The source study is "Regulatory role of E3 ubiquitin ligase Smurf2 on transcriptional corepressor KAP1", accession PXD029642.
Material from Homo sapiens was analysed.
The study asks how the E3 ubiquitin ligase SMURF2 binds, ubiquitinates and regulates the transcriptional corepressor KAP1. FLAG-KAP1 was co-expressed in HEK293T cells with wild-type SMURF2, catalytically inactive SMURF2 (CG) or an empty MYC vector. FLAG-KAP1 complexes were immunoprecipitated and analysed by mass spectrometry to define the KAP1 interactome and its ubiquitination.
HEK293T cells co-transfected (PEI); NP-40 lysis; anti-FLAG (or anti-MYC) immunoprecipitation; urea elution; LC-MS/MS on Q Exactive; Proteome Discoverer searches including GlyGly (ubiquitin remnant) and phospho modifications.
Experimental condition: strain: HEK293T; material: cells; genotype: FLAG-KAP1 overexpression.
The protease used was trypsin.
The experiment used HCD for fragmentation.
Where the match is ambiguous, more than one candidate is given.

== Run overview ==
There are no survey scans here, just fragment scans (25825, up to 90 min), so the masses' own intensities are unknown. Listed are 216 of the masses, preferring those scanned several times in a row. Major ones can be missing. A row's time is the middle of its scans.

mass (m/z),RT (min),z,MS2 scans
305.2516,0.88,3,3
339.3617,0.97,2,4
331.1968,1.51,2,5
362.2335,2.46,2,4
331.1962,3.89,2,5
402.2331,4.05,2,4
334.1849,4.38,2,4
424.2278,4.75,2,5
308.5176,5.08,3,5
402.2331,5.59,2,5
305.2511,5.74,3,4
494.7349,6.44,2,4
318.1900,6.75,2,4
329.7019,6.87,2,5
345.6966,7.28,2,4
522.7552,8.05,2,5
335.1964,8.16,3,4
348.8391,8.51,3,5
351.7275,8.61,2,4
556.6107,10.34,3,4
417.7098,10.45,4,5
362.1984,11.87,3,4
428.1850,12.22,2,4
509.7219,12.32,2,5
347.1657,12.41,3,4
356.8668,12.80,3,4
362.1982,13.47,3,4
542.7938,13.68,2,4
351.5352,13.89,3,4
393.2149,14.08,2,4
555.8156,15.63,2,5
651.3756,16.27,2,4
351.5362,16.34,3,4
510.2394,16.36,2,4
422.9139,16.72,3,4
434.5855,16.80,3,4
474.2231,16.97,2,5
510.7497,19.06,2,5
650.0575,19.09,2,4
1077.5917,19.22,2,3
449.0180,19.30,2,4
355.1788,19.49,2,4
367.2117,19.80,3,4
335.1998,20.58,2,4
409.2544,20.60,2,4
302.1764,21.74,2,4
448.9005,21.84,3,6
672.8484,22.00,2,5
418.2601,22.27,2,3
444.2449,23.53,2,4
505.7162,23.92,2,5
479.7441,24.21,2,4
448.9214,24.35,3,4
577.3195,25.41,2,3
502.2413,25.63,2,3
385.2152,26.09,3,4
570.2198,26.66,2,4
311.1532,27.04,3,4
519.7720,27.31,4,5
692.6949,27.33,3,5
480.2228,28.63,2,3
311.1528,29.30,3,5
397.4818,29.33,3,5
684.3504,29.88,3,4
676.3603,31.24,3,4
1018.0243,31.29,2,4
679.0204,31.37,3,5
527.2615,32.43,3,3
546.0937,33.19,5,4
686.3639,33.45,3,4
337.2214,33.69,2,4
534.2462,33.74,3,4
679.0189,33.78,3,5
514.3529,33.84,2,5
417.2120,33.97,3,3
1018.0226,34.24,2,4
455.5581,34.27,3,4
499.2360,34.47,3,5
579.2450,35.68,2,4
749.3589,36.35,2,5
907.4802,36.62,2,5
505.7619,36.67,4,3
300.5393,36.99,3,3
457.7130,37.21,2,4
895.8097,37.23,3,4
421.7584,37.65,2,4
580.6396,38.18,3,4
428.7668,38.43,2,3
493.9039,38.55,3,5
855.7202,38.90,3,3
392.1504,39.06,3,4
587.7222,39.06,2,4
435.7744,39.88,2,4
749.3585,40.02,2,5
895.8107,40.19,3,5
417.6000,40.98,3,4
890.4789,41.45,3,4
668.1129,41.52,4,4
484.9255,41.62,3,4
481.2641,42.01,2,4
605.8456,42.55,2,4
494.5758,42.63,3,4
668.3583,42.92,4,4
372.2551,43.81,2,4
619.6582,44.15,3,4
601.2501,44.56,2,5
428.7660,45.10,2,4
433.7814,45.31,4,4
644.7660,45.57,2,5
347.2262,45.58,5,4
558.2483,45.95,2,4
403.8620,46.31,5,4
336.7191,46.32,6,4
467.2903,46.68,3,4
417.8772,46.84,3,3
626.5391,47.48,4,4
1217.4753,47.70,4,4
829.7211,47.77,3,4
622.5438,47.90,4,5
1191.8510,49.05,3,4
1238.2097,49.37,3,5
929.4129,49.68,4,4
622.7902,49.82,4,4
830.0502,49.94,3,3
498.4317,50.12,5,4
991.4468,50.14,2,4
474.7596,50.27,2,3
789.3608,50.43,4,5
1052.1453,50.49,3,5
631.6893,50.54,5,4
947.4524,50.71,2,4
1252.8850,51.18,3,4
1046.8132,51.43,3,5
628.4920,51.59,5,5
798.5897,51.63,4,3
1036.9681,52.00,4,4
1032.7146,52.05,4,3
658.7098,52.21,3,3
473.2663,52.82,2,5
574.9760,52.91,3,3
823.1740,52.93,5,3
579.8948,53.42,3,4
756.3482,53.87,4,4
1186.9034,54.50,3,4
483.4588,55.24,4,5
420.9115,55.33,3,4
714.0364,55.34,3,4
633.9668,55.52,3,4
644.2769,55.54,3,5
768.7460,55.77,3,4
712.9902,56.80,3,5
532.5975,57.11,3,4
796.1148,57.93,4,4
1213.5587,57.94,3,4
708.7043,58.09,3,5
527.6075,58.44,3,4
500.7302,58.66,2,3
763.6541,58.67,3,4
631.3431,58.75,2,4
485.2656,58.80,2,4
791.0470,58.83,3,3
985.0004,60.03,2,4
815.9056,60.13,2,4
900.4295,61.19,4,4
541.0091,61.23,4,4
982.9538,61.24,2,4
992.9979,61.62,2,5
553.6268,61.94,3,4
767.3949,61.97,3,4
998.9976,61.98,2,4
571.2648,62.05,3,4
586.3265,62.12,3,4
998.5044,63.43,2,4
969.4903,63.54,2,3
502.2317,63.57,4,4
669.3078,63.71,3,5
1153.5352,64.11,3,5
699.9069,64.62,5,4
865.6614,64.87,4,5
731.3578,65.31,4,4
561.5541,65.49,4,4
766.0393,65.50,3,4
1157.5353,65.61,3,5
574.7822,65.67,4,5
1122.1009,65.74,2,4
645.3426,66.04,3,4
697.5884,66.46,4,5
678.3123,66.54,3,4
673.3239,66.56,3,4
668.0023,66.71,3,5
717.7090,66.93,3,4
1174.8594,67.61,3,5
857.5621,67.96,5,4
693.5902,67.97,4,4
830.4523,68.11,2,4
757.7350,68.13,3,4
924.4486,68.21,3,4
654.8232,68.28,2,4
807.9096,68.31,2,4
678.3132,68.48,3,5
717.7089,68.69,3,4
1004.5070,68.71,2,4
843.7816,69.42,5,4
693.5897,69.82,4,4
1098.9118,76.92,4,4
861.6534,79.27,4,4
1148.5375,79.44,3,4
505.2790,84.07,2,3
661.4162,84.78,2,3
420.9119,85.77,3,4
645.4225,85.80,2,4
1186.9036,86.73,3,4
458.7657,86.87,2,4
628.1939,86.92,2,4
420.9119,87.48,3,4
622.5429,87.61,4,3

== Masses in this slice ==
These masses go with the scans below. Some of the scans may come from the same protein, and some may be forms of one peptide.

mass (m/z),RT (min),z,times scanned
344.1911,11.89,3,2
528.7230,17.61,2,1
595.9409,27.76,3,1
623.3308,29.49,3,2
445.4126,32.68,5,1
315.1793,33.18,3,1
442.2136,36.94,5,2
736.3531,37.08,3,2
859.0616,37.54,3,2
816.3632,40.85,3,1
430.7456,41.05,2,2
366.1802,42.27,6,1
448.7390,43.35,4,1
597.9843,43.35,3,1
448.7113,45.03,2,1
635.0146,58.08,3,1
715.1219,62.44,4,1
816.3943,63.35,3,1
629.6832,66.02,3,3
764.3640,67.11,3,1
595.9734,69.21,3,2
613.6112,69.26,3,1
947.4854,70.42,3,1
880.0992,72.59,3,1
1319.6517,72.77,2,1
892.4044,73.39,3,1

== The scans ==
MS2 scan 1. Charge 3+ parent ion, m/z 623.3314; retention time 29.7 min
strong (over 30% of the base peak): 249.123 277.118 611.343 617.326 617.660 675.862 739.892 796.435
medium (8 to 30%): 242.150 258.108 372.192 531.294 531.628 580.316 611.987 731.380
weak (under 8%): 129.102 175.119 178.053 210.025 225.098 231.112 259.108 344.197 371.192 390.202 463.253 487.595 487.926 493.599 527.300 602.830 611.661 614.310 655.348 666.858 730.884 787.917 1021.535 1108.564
Peaks accounted for:
| m/z | ion |
|---|---|
| 611.34 | y11²⁺ |
| 617.66 | p-NH3³⁺ |
| 739.89 | y13²⁺ |
| 617.33 | p-H2O³⁺ |
| 796.44 | y14²⁺ |
| 675.86 | y12²⁺ |
| 277.12 | b2 |
| 249.12 | a2 |
| 531.63 | y14³⁺ 13C |
| 531.29 | y14³⁺ |
| 731.38 | y13-NH3²⁺ |
| 580.32 | y15³⁺ |
| 258.11 | internal QE |
| 372.19 | b3-H2O |
| 242.15 | internal IQ |
| 259.11 | b2-H2O |
| 666.86 | y12-H2O²⁺ |
| 655.35 | y6 |
| 730.88 | y13-H2O²⁺ |
| 493.60 | y13³⁺ |
| 175.12 | y1 |
| 602.83 | y11-NH3²⁺ |
| 390.20 | b3 |
| 371.19 | internal IQE |
| 527.30 | y9²⁺ |
| 463.25 | y8²⁺ |
Peptide call: EFIQEPAKNRPGPQTR (prob. 0.99)
Protein: Protein arginine N-methyltransferase 5 (PRMT5, O14744)

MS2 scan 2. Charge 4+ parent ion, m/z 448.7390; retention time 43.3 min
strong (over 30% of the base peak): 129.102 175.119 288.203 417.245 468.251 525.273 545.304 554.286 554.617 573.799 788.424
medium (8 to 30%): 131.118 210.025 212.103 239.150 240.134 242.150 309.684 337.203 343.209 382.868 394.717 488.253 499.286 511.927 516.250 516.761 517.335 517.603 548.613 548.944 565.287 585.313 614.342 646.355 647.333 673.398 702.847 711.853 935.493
Peaks accounted for:
| m/z | ion |
|---|---|
| 573.80 | y9²⁺ |
| 545.30 | y4 |
| 288.20 | y2 |
| 525.27 | y8²⁺ |
| 468.25 | y7²⁺ |
| 788.42 | y6 |
| 417.25 | y3 |
| 175.12 | y1 |
| 647.33 | y10²⁺ |
| 673.40 | y5 |
| 565.29 | y9-NH3²⁺ |
| 382.87 | y9³⁺ |
| 711.85 | y11²⁺ |
| 242.15 | b2 |
| 337.20 | y5²⁺ |
| 212.10 | internal PN |
| 517.60 | y12³⁺ |
| 499.29 | b4 |
| 516.76 | y8-NH3²⁺ |
| 394.72 | y6²⁺ |
| 646.36 | b5 |
| 935.49 | y7 |
| 702.85 | y11-H2O²⁺ |
Peptide call: LQKEFPNFDKQELR (prob. 0.99)
Protein: SWI/SNF-related matrix-associated actin-dependent regulator of chromatin subfamily A containing DEAD/H box 1 (SMARCAD1, Q9H4L7)

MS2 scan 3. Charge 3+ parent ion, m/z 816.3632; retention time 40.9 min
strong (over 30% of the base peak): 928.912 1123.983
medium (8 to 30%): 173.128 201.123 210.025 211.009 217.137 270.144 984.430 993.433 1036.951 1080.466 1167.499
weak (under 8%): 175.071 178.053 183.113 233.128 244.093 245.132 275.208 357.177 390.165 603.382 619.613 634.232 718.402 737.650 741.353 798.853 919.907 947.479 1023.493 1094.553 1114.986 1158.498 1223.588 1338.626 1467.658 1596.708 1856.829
Peaks accounted for:
| m/z | ion |
|---|---|
| 928.91 | y15²⁺ |
| 1123.98 | y19²⁺ |
| 1167.50 | y20²⁺ |
| 173.13 | a2 |
| 201.12 | b2 |
| 1036.95 | y17²⁺ |
| 1080.47 | y18²⁺ |
| 993.43 | y16²⁺ |
| 984.43 | y16-H2O²⁺ |
| 270.14 | b3-H2O |
| 947.48 | y8 |
| 1856.83 | y15 |
| 919.91 | y15-H2O²⁺ |
| 1094.55 | y9 |
| 1467.66 | y12 |
| 1338.63 | y11 |
| 244.09 | internal DQ |
| 1223.59 | y10 |
| 634.23 | internal PYEED |
| 183.11 | b2-H2O |
| 275.21 | y2 |
| 1596.71 | y13 |
| 718.40 | y6 |
| 1114.99 | y19-H2O²⁺ |
| 603.38 | y5 |
| 357.18 | b4-H2O |
| 1158.50 | y20-H2O²⁺ |
| 175.07 | internal SS |
| 798.85 | y13²⁺ |
| 390.17 | internal EPY |
Peptide call: LSSSSEPYEEDEFNDDQSIKK (prob. 0.99)
Protein: SWI/SNF-related matrix-associated actin-dependent regulator of chromatin subfamily A containing DEAD/H box 1 (SMARCAD1, Q9H4L7)

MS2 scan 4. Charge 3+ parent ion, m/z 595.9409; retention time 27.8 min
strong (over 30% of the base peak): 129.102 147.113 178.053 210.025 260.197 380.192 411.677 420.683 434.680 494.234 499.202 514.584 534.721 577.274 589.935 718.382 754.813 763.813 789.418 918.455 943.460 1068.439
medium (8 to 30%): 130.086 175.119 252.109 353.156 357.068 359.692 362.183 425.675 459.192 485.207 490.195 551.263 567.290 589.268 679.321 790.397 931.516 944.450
Peaks accounted for:
| m/z | ion |
|---|---|
| 718.38 | y6 |
| 499.20 | b8²⁺ |
| 534.72 | b9²⁺ |
| 589.94 | p-H2O³⁺ |
| 514.58 | y13³⁺ |
| 789.42 | y7 |
| 147.11 | y1 |
| 129.10 | y1-H2O |
| 260.20 | y2 |
| 434.68 | b7²⁺ |
| 763.81 | b13²⁺ |
| 918.46 | y8 |
| 754.81 | b13-H2O²⁺ |
| 1068.44 | b9 |
| 459.19 | internal PMTE |
| 130.09 | y1-NH3 |
| 490.20 | b8-H2O²⁺ |
| 425.68 | b7-H2O²⁺ |
| 359.69 | y6²⁺ |
Peptide call: EDERNSHEAPMTEIK (prob. 0.90)
Protein: Zinc finger protein 845 (ZNF845, Q96IR2) (or a close relative)

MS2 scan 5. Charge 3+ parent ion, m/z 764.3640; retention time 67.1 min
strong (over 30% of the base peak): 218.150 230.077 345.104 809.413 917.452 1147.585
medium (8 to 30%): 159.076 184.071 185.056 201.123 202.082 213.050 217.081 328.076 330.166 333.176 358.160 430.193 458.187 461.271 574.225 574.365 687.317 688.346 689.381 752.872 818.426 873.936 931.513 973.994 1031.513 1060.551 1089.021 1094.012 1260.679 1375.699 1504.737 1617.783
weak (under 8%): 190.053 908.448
Peaks accounted for:
| m/z | ion |
|---|---|
| 917.45 | y16²⁺ |
| 345.10 | b3 |
| 230.08 | b2 |
| 1147.59 | y10 |
| 218.15 | y2 |
| 809.41 | y14²⁺ |
| 1031.51 | y18²⁺ |
| 202.08 | a2 |
| 1375.70 | y12 |
| 973.99 | y17²⁺ |
| 873.94 | y15²⁺ |
| 931.51 | y8 |
| 1060.55 | y9 |
| 752.87 | y13²⁺ |
| 818.43 | y7 |
| 333.18 | y3 |
| 217.08 | internal SE |
| 1504.74 | y13 |
| 430.19 | a4 |
| 213.05 | b2-NH3 |
| 201.12 | y2-NH3 |
| 458.19 | b4 |
| 689.38 | y6 |
| 358.16 | internal LED |
| 328.08 | b3-NH3 |
| 330.17 | internal ISE |
| 461.27 | y4 |
| 688.35 | y12²⁺ |
| 1089.02 | y19²⁺ |
| 908.45 | y16-H2O²⁺ |
Peptide call: NDDISELEDLSELEDLKDAK (prob. 0.99)
Protein: SWI/SNF-related matrix-associated actin-dependent regulator of chromatin subfamily A containing DEAD/H box 1 (SMARCAD1, Q9H4L7)

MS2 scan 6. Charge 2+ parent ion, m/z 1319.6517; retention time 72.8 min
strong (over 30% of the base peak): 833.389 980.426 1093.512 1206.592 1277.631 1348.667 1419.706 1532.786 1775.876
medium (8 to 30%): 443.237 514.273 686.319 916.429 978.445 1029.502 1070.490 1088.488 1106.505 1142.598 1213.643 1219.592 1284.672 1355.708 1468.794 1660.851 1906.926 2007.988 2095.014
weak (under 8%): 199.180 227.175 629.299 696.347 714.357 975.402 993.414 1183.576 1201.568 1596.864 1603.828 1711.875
Peaks accounted for:
| m/z | ion |
|---|---|
| 1419.71 | y15 |
| 1348.67 | y14 |
| 1277.63 | y13 |
| 1093.51 | y11 |
| 1206.59 | y12 |
| 1532.79 | y16 |
| 980.43 | y10 |
| 833.39 | y9 |
| 1775.88 | y19 |
| 514.27 | y6 |
| 1660.85 | y18 |
| 686.32 | y8 |
| 1106.51 | b11 |
| 1355.71 | y15-CH4SO |
| 1906.93 | y20 |
| 443.24 | y5 |
| 1284.67 | y14-CH4SO |
| 1088.49 | b11-H2O |
| 1219.59 | b12 |
| 916.43 | y10-CH4SO |
| 1468.79 | y16-CH4SO |
| 1142.60 | y12-CH4SO |
| 978.45 | b9 |
| 2095.01 | y22 |
| 1603.83 | y17 |
| 227.18 | b2 |
| 1201.57 | b12-H2O |
| 629.30 | y7 |
| 1711.88 | y19-CH4SO |
| 199.18 | a2 |
Peptide call: LIESTSTMDGAIAAALLM[Oxidation]FGDAGGGPR (prob. 0.99)
Protein: SWI/SNF-related matrix-associated actin-dependent regulator of chromatin subfamily A containing DEAD/H box 1 (SMARCAD1, Q9H4L7)

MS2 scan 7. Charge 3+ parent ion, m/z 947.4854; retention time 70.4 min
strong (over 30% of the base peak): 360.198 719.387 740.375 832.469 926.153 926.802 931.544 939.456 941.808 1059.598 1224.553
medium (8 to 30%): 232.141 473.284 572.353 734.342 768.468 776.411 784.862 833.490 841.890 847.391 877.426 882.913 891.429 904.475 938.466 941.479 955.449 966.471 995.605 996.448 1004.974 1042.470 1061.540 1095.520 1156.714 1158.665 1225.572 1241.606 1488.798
Peaks accounted for:
| m/z | ion |
|---|---|
| 926.15 | p-CH4SO³⁺ |
| 1059.60 | y10 |
| 740.38 | b6 |
| 832.47 | y8 |
| 360.20 | y4 |
| 941.81 | p-NH3³⁺ |
| 931.54 | y9 |
| 1224.55 | b10 |
| 719.39 | y7 |
| 891.43 | b15²⁺ |
| 734.34 | b12²⁺ |
| 1095.52 | b9 |
| 473.28 | y5 |
| 1158.67 | y11 |
| 784.86 | b13²⁺ |
| 572.35 | y6 |
| 941.48 | p-H2O³⁺ |
| 966.47 | b8 |
| 995.61 | y10-CH4SO |
| 1004.97 | b17²⁺ |
| 768.47 | y8-CH4SO |
| 841.89 | b14²⁺ |
| 232.14 | y2 |
| 955.45 | b16²⁺ |
| 882.91 | b15-NH3²⁺ |
| 1061.54 | b18²⁺ |
| 1488.80 | y14 |
Peptide call: C[Pyro-carbamidomethyl]LLDRVPEEEKDTNVQVLM[Oxidation]VLGAGR (prob. 0.65)
Protein: Protein arginine N-methyltransferase 5 (PRMT5, O14744), if the peptide is right

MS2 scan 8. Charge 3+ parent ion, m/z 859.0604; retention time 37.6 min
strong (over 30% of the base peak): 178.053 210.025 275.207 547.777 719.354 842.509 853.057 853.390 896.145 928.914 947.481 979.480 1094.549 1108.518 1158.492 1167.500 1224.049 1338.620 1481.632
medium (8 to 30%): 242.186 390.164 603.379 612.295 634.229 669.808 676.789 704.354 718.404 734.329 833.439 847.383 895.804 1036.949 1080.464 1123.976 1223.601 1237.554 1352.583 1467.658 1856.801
Against scan 3, this peptide measures about 128.09 Da heavier. Recurring here: scan 3's y11, y12, y15, y15²⁺, y17²⁺, y18²⁺, y19²⁺ and y20²⁺.
Peaks accounted for:
| m/z | ion |
|---|---|
| 719.35 | b7 |
| 1167.50 | y20²⁺ |
| 853.39 | p-NH3³⁺ |
| 928.91 | y15²⁺ |
| 947.48 | y8 |
| 1094.55 | y9 |
| 853.06 | p-H2O³⁺ |
| 1108.52 | b10 |
| 1224.05 | y21²⁺ |
| 1338.62 | y11 |
| 979.48 | b9 |
| 1481.63 | b13 |
| 1158.49 | y20-H2O²⁺ |
| 275.21 | y2 |
| 547.78 | y9²⁺ |
| 833.44 | y7 |
| 242.19 | b2 |
| 390.16 | internal EPY |
| 1467.66 | y12 |
| 1223.60 | y10 |
| 1352.58 | b12 |
| 718.40 | y6 |
| 603.38 | y5 |
| 1080.46 | y18²⁺ |
| 612.30 | y10²⁺ |
| 734.33 | y12²⁺ |
| 1237.55 | b11 |
| 676.79 | b12²⁺ |
| 669.81 | y11²⁺ |
| 1123.98 | y19²⁺ |
| 1036.95 | y17²⁺ |
| 1856.80 | y15 |
Peptide call: KLSSSSEPYEEDEFNDDQSIKK (prob. 0.99)
Protein: SWI/SNF-related matrix-associated actin-dependent regulator of chromatin subfamily A containing DEAD/H box 1 (SMARCAD1, Q9H4L7)

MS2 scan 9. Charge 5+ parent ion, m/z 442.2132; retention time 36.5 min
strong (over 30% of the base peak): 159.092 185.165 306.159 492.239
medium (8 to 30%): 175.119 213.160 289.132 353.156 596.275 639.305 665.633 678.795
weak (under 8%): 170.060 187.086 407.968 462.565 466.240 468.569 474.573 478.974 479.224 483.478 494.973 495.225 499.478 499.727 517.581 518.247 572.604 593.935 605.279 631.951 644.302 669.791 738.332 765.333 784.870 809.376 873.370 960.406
Peaks accounted for:
| m/z | ion |
|---|---|
| 306.16 | y2 |
| 159.09 | W immonium |
| 492.24 | y3 |
| 185.17 | a2 |
| 175.12 | y1 |
| 639.31 | y4 |
| 213.16 | b2 |
| 665.63 | y16³⁺ |
| 353.16 | internal TNH |
| 289.13 | y2-NH3 |
| 466.24 | internal LTNH |
| 809.38 | y6-CH4SO |
| 474.57 | b13³⁺ |
| 593.94 | y14³⁺ |
| 784.87 | b14²⁺ |
| 765.33 | y12²⁺ |
| 631.95 | y15³⁺ |
| 873.37 | y6 |
| 960.41 | y7 |
| 572.60 | b15³⁺ |
Peptide call: VLTNHIHTGHHSSM[Oxidation]FWMR (prob. 0.99)
Protein: Protein arginine N-methyltransferase 5 (PRMT5, O14744)

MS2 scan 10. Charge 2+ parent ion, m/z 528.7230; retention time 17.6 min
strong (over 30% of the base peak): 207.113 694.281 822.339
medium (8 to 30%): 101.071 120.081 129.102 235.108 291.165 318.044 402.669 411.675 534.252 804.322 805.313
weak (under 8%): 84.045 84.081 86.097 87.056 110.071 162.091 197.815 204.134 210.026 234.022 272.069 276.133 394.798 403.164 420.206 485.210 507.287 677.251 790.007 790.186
Peaks accounted for:
| m/z | ion |
|---|---|
| 207.11 | a2 |
| 822.34 | y7 |
| 694.28 | y6 |
| 805.31 | y7-NH3 |
| 101.07 | Q immonium |
| 235.11 | b2 |
| 120.08 | F immonium |
| 402.67 | y7-H2O²⁺ |
| 804.32 | y7-H2O |
| 411.68 | y7²⁺ |
| 129.10 | y1-H2O |
| 291.17 | y3 |
| 534.25 | y5 |
| 84.05 | E-H2O immonium |
| 84.08 | K-NH3 immonium |
| 204.13 | y2 |
| 420.21 | y4 |
| 276.13 | internal FQ |
| 87.06 | N immonium |
| 485.21 | y8²⁺ |
| 677.25 | y6-NH3 |
| 403.16 | y7-NH3²⁺ |
Peptide call: SFQC[Carbamidomethyl]NESGK (prob. 0.99)
Protein: Zinc finger protein 845 (ZNF845, Q96IR2) (or a close relative)

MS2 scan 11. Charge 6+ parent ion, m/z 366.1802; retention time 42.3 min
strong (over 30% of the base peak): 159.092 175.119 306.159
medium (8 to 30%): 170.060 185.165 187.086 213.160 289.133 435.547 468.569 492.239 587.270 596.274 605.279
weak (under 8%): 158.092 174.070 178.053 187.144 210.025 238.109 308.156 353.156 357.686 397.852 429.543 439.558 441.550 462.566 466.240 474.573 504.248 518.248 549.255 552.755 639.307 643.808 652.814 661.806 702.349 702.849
Peaks accounted for:
| m/z | ion |
|---|---|
| 306.16 | y2 |
| 159.09 | W immonium |
| 175.12 | y1 |
| 185.17 | a2 |
| 492.24 | y3 |
| 213.16 | b2 |
| 289.13 | y2-NH3 |
| 639.31 | y4 |
| 474.57 | b13³⁺ |
| 158.09 | y1-NH3 |
| 238.11 | y3-NH3²⁺ |
| 353.16 | internal TNH |
| 466.24 | internal LTNH |
| 518.25 | b14³⁺ |
| 702.85 | b13-H2O²⁺ 13C |
| 702.35 | b13-H2O²⁺ |
Peptide call: VLTNHIHTGHHSSMFWMR selected as M+1 (prob. 0.90)
Protein: Protein arginine N-methyltransferase 5 (PRMT5, O14744)

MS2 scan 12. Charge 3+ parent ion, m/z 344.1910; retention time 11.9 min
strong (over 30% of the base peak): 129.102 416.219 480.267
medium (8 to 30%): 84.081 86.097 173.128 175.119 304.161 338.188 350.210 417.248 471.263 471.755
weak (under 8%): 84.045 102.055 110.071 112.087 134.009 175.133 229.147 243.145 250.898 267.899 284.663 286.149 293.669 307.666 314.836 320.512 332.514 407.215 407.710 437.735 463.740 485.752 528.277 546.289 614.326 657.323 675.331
Peaks accounted for:
| m/z | ion |
|---|---|
| 480.27 | y7²⁺ |
| 416.22 | y6²⁺ |
| 304.16 | y2 |
| 417.25 | y3 |
| 175.12 | y1 |
| 471.76 | y7-NH3²⁺ |
| 338.19 | p-H2O³⁺ |
| 86.10 | L/I immonium |
| 84.08 | K-NH3 immonium |
| 471.26 | y7-H2O²⁺ |
| 102.06 | E immonium |
| 407.22 | y6-H2O²⁺ |
| 320.51 | y7³⁺ |
| 407.71 | y6-NH3²⁺ |
| 546.29 | y4 |
| 84.05 | E-H2O immonium |
| 243.15 | b4²⁺ |
| 528.28 | y4-H2O |
| 112.09 | R-NH3 immonium |
| 614.33 | b5 |
| 307.67 | b5²⁺ |
| 657.32 | y5-H2O |
| 675.33 | y5 |
| 286.15 | y2-H2O |
Peptide call: AKREELER (prob. 0.90)
Protein: Arginine and glutamate-rich protein 1 (ARGLU1, Q9NWB6)

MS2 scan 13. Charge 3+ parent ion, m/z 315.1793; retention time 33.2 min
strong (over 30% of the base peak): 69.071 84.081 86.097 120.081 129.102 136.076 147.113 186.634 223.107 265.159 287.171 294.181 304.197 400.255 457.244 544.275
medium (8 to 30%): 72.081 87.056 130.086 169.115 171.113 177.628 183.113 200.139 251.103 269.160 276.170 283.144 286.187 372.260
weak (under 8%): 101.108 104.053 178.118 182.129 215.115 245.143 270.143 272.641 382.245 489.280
Peaks accounted for:
| m/z | ion |
|---|---|
| 84.08 | K-NH3 immonium |
| 294.18 | y2 |
| 136.08 | Y immonium |
| 86.10 | L/I immonium |
| 129.10 | y1-H2O |
| 147.11 | y1 |
| 457.24 | y3 |
| 544.28 | y4 |
| 400.26 | b4 |
| 120.08 | F immonium |
| 223.11 | internal SY-CO |
| 287.17 | b3 |
| 200.14 | b2 |
| 130.09 | y1-NH3 |
| 251.10 | internal SY |
| 372.26 | a4 |
| 269.16 | b3-H2O |
| 276.17 | y2-H2O |
| 183.11 | b2-NH3 |
| 101.11 | a1 |
| 382.25 | b4-H2O |
| 272.64 | y4²⁺ |
| 270.14 | b3-NH3 |
| 182.13 | b2-H2O |
Peptide call: KASISYFK (prob. 0.99)
Protein: SWI/SNF-related matrix-associated actin-dependent regulator of chromatin subfamily A containing DEAD/H box 1 (SMARCAD1, Q9H4L7)

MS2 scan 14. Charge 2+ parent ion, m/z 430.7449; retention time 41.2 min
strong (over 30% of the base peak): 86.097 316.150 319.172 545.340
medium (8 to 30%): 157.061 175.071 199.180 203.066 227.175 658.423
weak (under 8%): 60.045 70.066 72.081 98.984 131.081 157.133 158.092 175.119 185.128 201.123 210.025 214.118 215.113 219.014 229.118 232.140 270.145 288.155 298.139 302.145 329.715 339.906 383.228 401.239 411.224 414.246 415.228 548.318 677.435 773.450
Peaks accounted for:
| m/z | ion |
|---|---|
| 86.10 | L/I immonium |
| 545.34 | y5 |
| 316.15 | b3 |
| 319.17 | y3 |
| 658.42 | y6 |
| 203.07 | b2 |
| 199.18 | internal LL-CO |
| 175.07 | a2 |
| 227.18 | internal LL |
| 288.16 | a3 |
| 232.14 | y2 |
| 60.05 | a1 |
| 175.12 | y1 |
| 773.45 | y7 |
| 298.14 | b3-H2O |
| 201.12 | internal LS |
| 302.15 | y3-NH3 |
| 415.23 | y4-NH3 |
| 229.12 | internal DL |
| 414.25 | y4-H2O |
| 411.22 | b4-H2O |
| 158.09 | y1-NH3 |
| 329.72 | y6²⁺ |
| 215.11 | y2-NH3 |
Peptide call: SDLLLSGR (prob. 0.99)
Protein: Protein arginine N-methyltransferase 5 (PRMT5, O14744)

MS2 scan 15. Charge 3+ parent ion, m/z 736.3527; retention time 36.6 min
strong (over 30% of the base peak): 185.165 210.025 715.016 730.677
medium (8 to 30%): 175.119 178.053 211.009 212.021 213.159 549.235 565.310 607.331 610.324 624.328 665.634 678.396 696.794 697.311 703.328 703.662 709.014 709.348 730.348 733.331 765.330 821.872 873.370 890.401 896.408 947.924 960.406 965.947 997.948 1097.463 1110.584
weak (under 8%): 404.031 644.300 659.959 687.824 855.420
Same neutral mass as scan 9, at another charge and at about the same time. A modification may sit on another residue here, which would move the fragments between the two sites. Shared peaks include that scan's b2, y1, y6, y7, y12²⁺ and y16³⁺.
Peaks accounted for:
| m/z | ion |
|---|---|
| 715.02 | p-CH4SO³⁺ |
| 730.68 | p-NH3³⁺ |
| 185.17 | a2 |
| 960.41 | y7 |
| 997.95 | y16²⁺ |
| 730.35 | p-H2O³⁺ |
| 549.24 | y8²⁺ |
| 703.66 | y17³⁺ 13C |
| 665.63 | y16³⁺ |
| 213.16 | b2 |
| 765.33 | y12²⁺ |
| 821.87 | y13²⁺ |
| 703.33 | y17³⁺ |
| 965.95 | y16-CH4SO²⁺ |
| 1110.58 | b10 |
| 896.41 | y7-CH4SO |
| 890.40 | y14²⁺ |
| 175.12 | y1 |
| 565.31 | b5 |
| 678.40 | b6 |
| 696.79 | y11²⁺ |
| 733.33 | y12-CH4SO²⁺ |
| 624.33 | b11²⁺ |
| 1097.46 | y8 |
| 873.37 | y6 |
Peptide call: VLTNHIHTGHHSSMFWM[Oxidation]R (prob. 0.50); else VLTNHIHTGHHSSM[Oxidation]FWMR (prob. 0.50)
The peaks do not settle the modification site.
Protein: Protein arginine N-methyltransferase 5 (PRMT5, O14744)

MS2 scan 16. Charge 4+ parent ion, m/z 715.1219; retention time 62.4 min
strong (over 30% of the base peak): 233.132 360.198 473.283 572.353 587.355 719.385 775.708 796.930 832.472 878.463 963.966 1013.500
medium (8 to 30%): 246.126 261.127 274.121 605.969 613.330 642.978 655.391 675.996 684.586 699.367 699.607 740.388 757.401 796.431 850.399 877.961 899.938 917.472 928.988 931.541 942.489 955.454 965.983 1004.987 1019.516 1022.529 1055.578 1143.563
Peaks accounted for:
| m/z | ion |
|---|---|
| 360.20 | y4 |
| 473.28 | y5 |
| 719.39 | y7 |
| 572.35 | y6 |
| 963.97 | b16²⁺ |
| 233.13 | internal LM[Oxidation]-CO |
| 832.47 | y8 |
| 1013.50 | b17²⁺ |
| 757.40 | b6 |
| 899.94 | b15²⁺ |
| 642.98 | b16³⁺ |
| 655.39 | y7-CH4SO |
| 928.99 | y17-H2O²⁺ |
| 246.13 | a2 |
| 850.40 | b14²⁺ |
| 261.13 | internal LM[Oxidation] |
| 955.45 | b16-NH3²⁺ |
| 274.12 | b2 |
| 931.54 | y9 |
| 676.00 | b17³⁺ |
| 1143.56 | b19²⁺ |
| 1004.99 | b17-NH3²⁺ |
Peptide call: C[Carbamidomethyl]LLDRVPEEEKDTNVQVLM[Oxidation]VLGAGR (prob. 0.90)
Protein: Protein arginine N-methyltransferase 5 (PRMT5, O14744)

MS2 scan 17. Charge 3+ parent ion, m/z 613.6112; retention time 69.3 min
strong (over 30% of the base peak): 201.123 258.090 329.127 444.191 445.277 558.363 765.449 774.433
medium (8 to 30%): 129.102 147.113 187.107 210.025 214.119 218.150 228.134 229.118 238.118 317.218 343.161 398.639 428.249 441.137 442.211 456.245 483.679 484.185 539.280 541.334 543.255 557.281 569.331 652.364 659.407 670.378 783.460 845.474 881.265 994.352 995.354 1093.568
Peaks accounted for:
| m/z | ion |
|---|---|
| 445.28 | y5 |
| 774.43 | y8 |
| 558.36 | y6 |
| 201.12 | a2 |
| 845.47 | y9 |
| 659.41 | y7 |
| 218.15 | y2 |
| 881.27 | b7 |
| 343.16 | b3 |
| 129.10 | y1-H2O |
| 147.11 | y1 |
| 541.33 | y6-NH3 |
| 228.13 | internal LN |
| 229.12 | b2 |
| 428.25 | y5-NH3 |
| 317.22 | y3 |
| 995.35 | b8 13C |
| 994.35 | b8 |
Peptide call: DLNC[Carbamidomethyl]VPEIADTLGAVAK, carrying an iron(III) ion in place of three protons (+52.911 Da) at an undetermined site (prob. 0.90)
Protein: Protein arginine N-methyltransferase 5 (PRMT5, O14744)

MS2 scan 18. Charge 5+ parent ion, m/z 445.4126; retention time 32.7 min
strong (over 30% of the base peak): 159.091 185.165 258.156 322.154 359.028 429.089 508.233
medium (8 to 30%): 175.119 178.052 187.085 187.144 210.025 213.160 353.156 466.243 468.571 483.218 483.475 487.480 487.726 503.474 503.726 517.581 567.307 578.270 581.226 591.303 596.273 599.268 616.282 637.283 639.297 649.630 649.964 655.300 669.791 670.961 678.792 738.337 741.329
Against scan 9, the neutral mass is about 16.00 Da heavier. Shared peaks include scan 9's b2 and y1. Shifted by that mass, divided by the ion's charge: scan 9's y2 to 322.15, y3 to 508.23, y4 to 655.30, y14³⁺ to 599.27, y15³⁺ to 637.28.
Peaks accounted for:
| m/z | ion |
|---|---|
| 185.17 | a2 |
| 322.15 | y2 |
| 258.16 | y2-CH4SO |
| 159.09 | W immonium |
| 508.23 | y3 |
| 213.16 | b2 |
| 655.30 | y4 |
| 175.12 | y1 |
| 591.30 | y4-CH4SO |
| 353.16 | internal TNH |
| 599.27 | y14³⁺ |
| 738.34 | y5-CH4SO |
| 637.28 | y15³⁺ |
| 466.24 | internal LTNH |
| 670.96 | y16³⁺ |
Peptide call: VLTNHIHTGHHSSM[Oxidation]FWM[Oxidation]R (prob. 0.90)
Protein: Protein arginine N-methyltransferase 5 (PRMT5, O14744)

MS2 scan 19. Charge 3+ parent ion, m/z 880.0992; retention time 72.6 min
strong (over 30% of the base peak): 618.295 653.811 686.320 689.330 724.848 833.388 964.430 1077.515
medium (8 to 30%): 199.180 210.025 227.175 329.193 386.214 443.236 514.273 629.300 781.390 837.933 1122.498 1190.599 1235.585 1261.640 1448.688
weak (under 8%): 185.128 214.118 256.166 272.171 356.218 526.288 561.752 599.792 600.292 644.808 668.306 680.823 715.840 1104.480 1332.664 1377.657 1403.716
Same neutral mass as scan 6, at another charge and at about the same time. A modification may sit on another residue here, which would move the fragments between the two sites. Recurring here: that scan's b2, y5, y6, y7, y8 and y9.
Peaks accounted for:
| m/z | ion |
|---|---|
| 964.43 | y10 |
| 833.39 | y9 |
| 686.32 | y8 |
| 1077.52 | y11 |
| 514.27 | y6 |
| 1122.50 | b11 |
| 443.24 | y5 |
| 629.30 | y7 |
| 227.18 | b2 |
| 1190.60 | y12 |
| 199.18 | a2 |
| 386.21 | y4 |
| 1448.69 | b15 |
| 1235.59 | b12 |
| 1261.64 | y13 |
| 329.19 | y3 |
| 356.22 | b3 |
| 668.31 | y8-H2O |
| 1403.72 | y15 |
| 214.12 | internal AAA |
| 1332.66 | y14 |
| 272.17 | y2 |
| 1104.48 | b11-H2O |
| 256.17 | internal AIA |
| 1377.66 | b14 |
| 526.29 | b5-H2O |
| 185.13 | internal AI |
Peptide call: LIESTSTM[Oxidation]DGAIAAALLMFGDAGGGPR (prob. 0.99)
Protein: SWI/SNF-related matrix-associated actin-dependent regulator of chromatin subfamily A containing DEAD/H box 1 (SMARCAD1, Q9H4L7)

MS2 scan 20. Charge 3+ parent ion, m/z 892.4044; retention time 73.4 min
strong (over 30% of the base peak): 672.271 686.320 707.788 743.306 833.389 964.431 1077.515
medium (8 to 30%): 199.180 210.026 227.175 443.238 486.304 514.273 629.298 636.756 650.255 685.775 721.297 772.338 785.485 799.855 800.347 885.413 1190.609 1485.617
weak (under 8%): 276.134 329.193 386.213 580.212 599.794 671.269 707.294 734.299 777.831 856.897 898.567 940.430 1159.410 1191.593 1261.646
Compared with scan 6, the neutral mass is about 36.90 Da heavier. The peaks in common include scan 6's b2, y5, y6, y7, y8 and y9.
Peaks accounted for:
| m/z | ion |
|---|---|
| 833.39 | y9 |
| 964.43 | y10 |
| 686.32 | y8 |
| 1077.52 | y11 |
| 514.27 | y6 |
| 199.18 | a2 |
| 629.30 | y7 |
| 443.24 | y5 |
| 227.18 | b2 |
| 1190.61 | y12 |
| 1485.62 | b15 |
| 386.21 | y4 |
| 1261.65 | y13 |
| 1159.41 | b11 |
| 329.19 | y3 |
Peptide call: LIESTSTMDGAIAAALLMFGDAGGGPR with an iron(III) ion in place of three protons (+52.911 Da); the site is not settled (prob. 0.90)
Protein: SWI/SNF-related matrix-associated actin-dependent regulator of chromatin subfamily A containing DEAD/H box 1 (SMARCAD1, Q9H4L7)

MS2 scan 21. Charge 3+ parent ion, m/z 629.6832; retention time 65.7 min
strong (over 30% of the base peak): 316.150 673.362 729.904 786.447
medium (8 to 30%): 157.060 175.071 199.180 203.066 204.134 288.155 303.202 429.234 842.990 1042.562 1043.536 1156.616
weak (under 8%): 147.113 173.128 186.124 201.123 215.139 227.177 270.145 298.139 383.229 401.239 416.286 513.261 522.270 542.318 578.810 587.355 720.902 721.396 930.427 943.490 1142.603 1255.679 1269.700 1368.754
Compared with scan 14, this peptide measures about 1026.55 Da heavier. The peaks in common include scan 14's b2 and b3. Shifted by that mass, divided by the ion's charge: scan 14's y6²⁺ to 842.99 (y15²⁺ here).
Peaks accounted for:
| m/z | ion |
|---|---|
| 729.90 | y13²⁺ |
| 673.36 | y12²⁺ |
| 316.15 | b3 |
| 786.45 | y14²⁺ |
| 204.13 | y2 |
| 303.20 | y3 |
| 842.99 | y15²⁺ |
| 203.07 | b2 |
| 429.23 | b4 |
| 199.18 | internal LL-CO |
| 175.07 | a2 |
| 288.16 | a3 |
| 416.29 | y4 |
| 147.11 | y1 |
| 401.24 | a4 |
| 721.40 | y13-NH3²⁺ |
| 201.12 | internal LS |
| 227.18 | internal LL |
| 720.90 | y13-H2O²⁺ |
| 186.12 | y2-H2O |
| 542.32 | b5 |
| 173.13 | internal LS-CO |
| 215.14 | internal TL |
| 298.14 | b3-H2O |
Peptide call: SDLLLSGRDWNTLIVGK (prob. 0.99)
Protein: Protein arginine N-methyltransferase 5 (PRMT5, O14744)

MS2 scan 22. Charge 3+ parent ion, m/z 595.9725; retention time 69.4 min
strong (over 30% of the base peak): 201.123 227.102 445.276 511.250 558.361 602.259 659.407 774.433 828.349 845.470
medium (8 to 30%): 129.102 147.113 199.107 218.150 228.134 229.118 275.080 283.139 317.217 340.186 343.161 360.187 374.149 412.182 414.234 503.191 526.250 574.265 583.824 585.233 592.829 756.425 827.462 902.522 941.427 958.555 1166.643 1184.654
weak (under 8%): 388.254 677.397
Against scan 17, the neutral mass is about 52.92 Da lighter. The peaks in common include that scan's y1, y2, y3, y5, y6, y7, y8 and y9. Moved by the same mass: scan 17's b7 to 828.35.
Peaks accounted for:
| m/z | ion |
|---|---|
| 774.43 | y8 |
| 845.47 | y9 |
| 445.28 | y5 |
| 201.12 | a2 |
| 602.26 | b5 |
| 659.41 | y7 |
| 227.10 | internal PE |
| 558.36 | y6 |
| 828.35 | b7 |
| 503.19 | b4 |
| 592.83 | y12²⁺ |
| 958.56 | y10 |
| 1184.65 | y12 |
| 229.12 | b2 |
| 526.25 | internal PEIAD |
| 218.15 | y2 |
| 275.08 | internal NC[Carbamidomethyl] |
| 583.82 | y12-H2O²⁺ |
| 374.15 | internal NC[Carbamidomethyl]V |
| 827.46 | y9-H2O |
| 343.16 | b3 |
| 340.19 | internal PEI |
| 129.10 | y1-H2O |
| 317.22 | y3 |
| 199.11 | internal PE-CO |
| 574.27 | a5 |
| 756.43 | y8-H2O |
| 228.13 | internal LN |
| 585.23 | b5-NH3 |
| 1166.64 | y12-H2O |
| 414.23 | y9-H2O²⁺ |
| 147.11 | y1 |
| 388.25 | y4 |
Peptide call: DLNC[Carbamidomethyl]VPEIADTLGAVAK (prob. 0.99)
Protein: Protein arginine N-methyltransferase 5 (PRMT5, O14744)

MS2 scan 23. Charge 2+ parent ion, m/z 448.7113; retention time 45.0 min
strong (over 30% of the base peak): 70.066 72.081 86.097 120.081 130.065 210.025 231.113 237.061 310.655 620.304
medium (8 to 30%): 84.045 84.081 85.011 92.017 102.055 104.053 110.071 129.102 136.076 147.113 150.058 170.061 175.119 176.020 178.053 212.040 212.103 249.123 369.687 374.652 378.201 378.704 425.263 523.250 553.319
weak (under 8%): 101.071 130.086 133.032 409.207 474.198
Peaks accounted for:
| m/z | ion |
|---|---|
| 310.66 | y5²⁺ |
| 70.07 | P immonium |
| 620.30 | y5 |
| 120.08 | F immonium |
| 249.12 | a2 |
| 84.08 | K-NH3 immonium |
| 129.10 | y1-H2O |
| 147.11 | y1 |
| 523.25 | y4 |
| 102.06 | a1 |
| 84.05 | E-H2O immonium |
| 130.09 | y1-NH3 |
| 409.21 | y3 |
| 474.20 | internal PNFD |
Peptide call: EFPNFDK (prob. 0.98)
Protein: SWI/SNF-related matrix-associated actin-dependent regulator of chromatin subfamily A containing DEAD/H box 1 (SMARCAD1, Q9H4L7)

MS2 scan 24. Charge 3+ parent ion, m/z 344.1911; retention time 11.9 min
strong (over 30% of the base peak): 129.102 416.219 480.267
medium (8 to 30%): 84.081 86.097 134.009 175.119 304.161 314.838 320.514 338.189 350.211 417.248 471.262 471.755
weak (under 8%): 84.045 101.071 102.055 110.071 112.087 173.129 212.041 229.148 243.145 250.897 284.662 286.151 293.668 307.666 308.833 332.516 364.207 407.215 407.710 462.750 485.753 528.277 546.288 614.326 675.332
Same precursor as scan 12 and at about the same time. Recurring here: that scan's y1, y2, y3, y4, y5, y6²⁺, y7²⁺ and y7³⁺.
Peaks accounted for:
| m/z | ion |
|---|---|
| 480.27 | y7²⁺ |
| 416.22 | y6²⁺ |
| 417.25 | y3 |
| 304.16 | y2 |
| 175.12 | y1 |
| 471.76 | y7-NH3²⁺ |
| 86.10 | L/I immonium |
| 338.19 | p-H2O³⁺ |
| 84.08 | K-NH3 immonium |
| 471.26 | y7-H2O²⁺ |
| 320.51 | y7³⁺ |
| 546.29 | y4 |
| 102.06 | E immonium |
| 112.09 | R-NH3 immonium |
| 307.67 | b5²⁺ |
| 286.15 | y2-H2O |
| 675.33 | y5 |
| 407.22 | y6-H2O²⁺ |
| 84.05 | E-H2O immonium |
| 364.21 | b6²⁺ |
| 614.33 | b5 |
| 528.28 | y4-H2O |
| 407.71 | y6-NH3²⁺ |
| 243.15 | b4²⁺ |
Peptide call: AKREELER (prob. 0.99)
Protein: Arginine and glutamate-rich protein 1 (ARGLU1, Q9NWB6)

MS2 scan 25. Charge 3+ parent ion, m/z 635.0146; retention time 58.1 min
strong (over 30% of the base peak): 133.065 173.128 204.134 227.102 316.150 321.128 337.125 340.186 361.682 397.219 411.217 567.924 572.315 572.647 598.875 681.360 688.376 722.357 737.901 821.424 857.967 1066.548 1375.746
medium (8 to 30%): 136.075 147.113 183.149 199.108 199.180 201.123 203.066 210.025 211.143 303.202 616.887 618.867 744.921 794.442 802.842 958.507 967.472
Peaks accounted for:
| m/z | ion |
|---|---|
| 737.90 | y13²⁺ |
| 316.15 | b3 |
| 681.36 | y12²⁺ |
| 204.13 | y2 |
| 794.44 | y14²⁺ |
| 303.20 | y3 |
| 203.07 | b2 |
| 147.11 | y1 |
Peptide call: SDLLLSGRDW[Oxidation]NTLIVGK (prob. 0.35)
Protein: Protein arginine N-methyltransferase 5 (PRMT5, O14744), if the peptide is right

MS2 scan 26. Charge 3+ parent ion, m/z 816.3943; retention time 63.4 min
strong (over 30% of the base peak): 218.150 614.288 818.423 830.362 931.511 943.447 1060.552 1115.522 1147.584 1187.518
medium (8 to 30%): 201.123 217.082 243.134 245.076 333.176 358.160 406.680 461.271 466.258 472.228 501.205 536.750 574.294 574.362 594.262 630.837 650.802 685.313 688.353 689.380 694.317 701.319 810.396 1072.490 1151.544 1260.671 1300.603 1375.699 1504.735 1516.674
Relative to scan 5, the neutral mass is about 156.09 Da heavier. The peaks in common include scan 5's y6, y7, y8, y9, y10, y12, y12²⁺ and y13. Moved by the same mass: scan 5's b3 to 501.21 (b4 here), b4 to 614.29 (b5 here).
Peaks accounted for:
| m/z | ion |
|---|---|
| 830.36 | b7 |
| 1187.52 | b10 |
| 1147.58 | y10 |
| 218.15 | y2 |
| 818.42 | y7 |
| 931.51 | y8 |
| 943.45 | b8 |
| 1115.52 | b19²⁺ |
| 1060.55 | y9 |
| 614.29 | b5 |
| 1072.49 | b9 |
| 594.26 | b10²⁺ |
| 358.16 | internal LED |
| 689.38 | y6 |
| 1375.70 | y12 |
| 1300.60 | b11 |
| 472.23 | b8²⁺ |
| 501.21 | b4 |
| 333.18 | y3 |
| 701.32 | b6 |
| 810.40 | p-H2O³⁺ |
| 1516.67 | b13 |
| 461.27 | y4 |
| 1260.67 | y11 |
| 536.75 | b9²⁺ |
| 630.84 | y11²⁺ |
| 694.32 | b12²⁺ |
| 1504.74 | y13 |
| 243.13 | internal EL |
| 406.68 | b7-H2O²⁺ |
| 574.29 | y10²⁺ |
| 201.12 | y2-NH3 |
| 466.26 | y8²⁺ |
| 217.08 | internal SE |
| 650.80 | b11²⁺ |
| 245.08 | internal ED |
| 685.31 | b12-H2O²⁺ |
| 688.35 | y12²⁺ |
Peptide call: RNDDISELEDLSELEDLKDAK (prob. 0.99)
Protein: SWI/SNF-related matrix-associated actin-dependent regulator of chromatin subfamily A containing DEAD/H box 1 (SMARCAD1, Q9H4L7)

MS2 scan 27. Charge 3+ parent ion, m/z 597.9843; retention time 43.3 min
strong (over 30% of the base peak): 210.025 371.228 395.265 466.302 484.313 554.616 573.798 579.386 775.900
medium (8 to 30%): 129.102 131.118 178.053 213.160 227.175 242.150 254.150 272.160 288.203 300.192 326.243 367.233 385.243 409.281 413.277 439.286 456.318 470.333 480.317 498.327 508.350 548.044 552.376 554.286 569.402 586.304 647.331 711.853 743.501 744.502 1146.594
Same neutral mass as scan 2, in a different charge state and at about the same time. Shared peaks include scan 2's b2, y2, y9²⁺, y10²⁺ and y11²⁺.
Peaks accounted for:
| m/z | ion |
|---|---|
| 775.90 | y12²⁺ |
| 573.80 | y9²⁺ |
| 647.33 | y10²⁺ |
| 711.85 | y11²⁺ |
| 242.15 | b2 |
| 1146.59 | y9 |
| 288.20 | y2 |
Peptide call: LQKEFPNFDKQELR (prob. 0.90)
Protein: SWI/SNF-related matrix-associated actin-dependent regulator of chromatin subfamily A containing DEAD/H box 1 (SMARCAD1, Q9H4L7)

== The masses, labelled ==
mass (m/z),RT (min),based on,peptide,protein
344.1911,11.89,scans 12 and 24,AKREELER,ARGLU1
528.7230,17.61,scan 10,SFQC[Carbamidomethyl]NESGK,ZNF845 (or a close relative)
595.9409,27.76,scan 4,EDERNSHEAPMTEIK,ZNF845 (or a close relative)
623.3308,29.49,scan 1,EFIQEPAKNRPGPQTR,PRMT5
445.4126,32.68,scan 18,VLTNHIHTGHHSSM[Oxidation]FWM[Oxidation]R,PRMT5
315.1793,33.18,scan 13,KASISYFK,SMARCAD1
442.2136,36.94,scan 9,VLTNHIHTGHHSSM[Oxidation]FWMR,PRMT5
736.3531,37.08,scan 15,VLTNHIHTGHHSSMFWM[Oxidation]R (site uncertain),PRMT5
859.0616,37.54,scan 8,KLSSSSEPYEEDEFNDDQSIKK,SMARCAD1
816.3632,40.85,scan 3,LSSSSEPYEEDEFNDDQSIKK,SMARCAD1
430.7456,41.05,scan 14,SDLLLSGR,PRMT5
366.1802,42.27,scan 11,VLTNHIHTGHHSSMFWMR selected as M+1,PRMT5
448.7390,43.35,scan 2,LQKEFPNFDKQELR,SMARCAD1
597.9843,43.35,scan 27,LQKEFPNFDKQELR,SMARCAD1
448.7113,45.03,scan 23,EFPNFDK,SMARCAD1
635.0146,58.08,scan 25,SDLLLSGRDW[Oxidation]NTLIVGK (only a guess),"PRMT5, if the peptide is right"
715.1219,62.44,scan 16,C[Carbamidomethyl]LLDRVPEEEKDTNVQVLM[Oxidation]VLGAGR,PRMT5
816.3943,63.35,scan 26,RNDDISELEDLSELEDLKDAK,SMARCAD1
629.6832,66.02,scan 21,SDLLLSGRDWNTLIVGK,PRMT5
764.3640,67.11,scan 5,NDDISELEDLSELEDLKDAK,SMARCAD1
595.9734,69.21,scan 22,DLNC[Carbamidomethyl]VPEIADTLGAVAK,PRMT5
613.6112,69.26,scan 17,DLNC[Carbamidomethyl]VPEIADTLGAVAK with an iron(III) ion in place of three protons (+52.911 Da); the site is not settled,PRMT5
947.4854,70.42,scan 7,C[Pyro-carbamidomethyl]LLDRVPEEEKDTNVQVLM[Oxidation]VLGAGR (uncertain),"PRMT5, if the peptide is right"
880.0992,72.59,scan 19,LIESTSTM[Oxidation]DGAIAAALLMFGDAGGGPR,SMARCAD1
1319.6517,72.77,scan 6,LIESTSTMDGAIAAALLM[Oxidation]FGDAGGGPR,SMARCAD1
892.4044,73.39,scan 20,"LIESTSTMDGAIAAALLMFGDAGGGPR and an iron(III) ion in place of three protons (+52.911 Da), position not fixed by the fragments",SMARCAD1

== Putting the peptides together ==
- Scans 1, 9, 11, 14, 15, 16, 17, 18, 21 and 22: 6 peptides of Protein arginine N-methyltransferase 5 (PRMT5, O14744). These scans cover residues 19-35, 53-85, 137-154 and 344-368 of its 637 residues. Scans 7 and 25 may belong here too.
- Scans 2, 3, 5, 6, 8, 13, 19, 20, 23, 26 and 27: 8 peptides of SWI/SNF-related matrix-associated actin-dependent regulator of chromatin subfamily A containing DEAD/H box 1 (SMARCAD1, Q9H4L7). These scans cover residues 77-84, 141-161, 180-206, 209-230 and 259-272 of its 1026 residues.
- Scans 4 and 10: 2 peptides of Zinc finger protein 845 (ZNF845, Q96IR2). These scans cover residues 103-117 and 214-222 of its 970 residues. Each could also come from a close relative.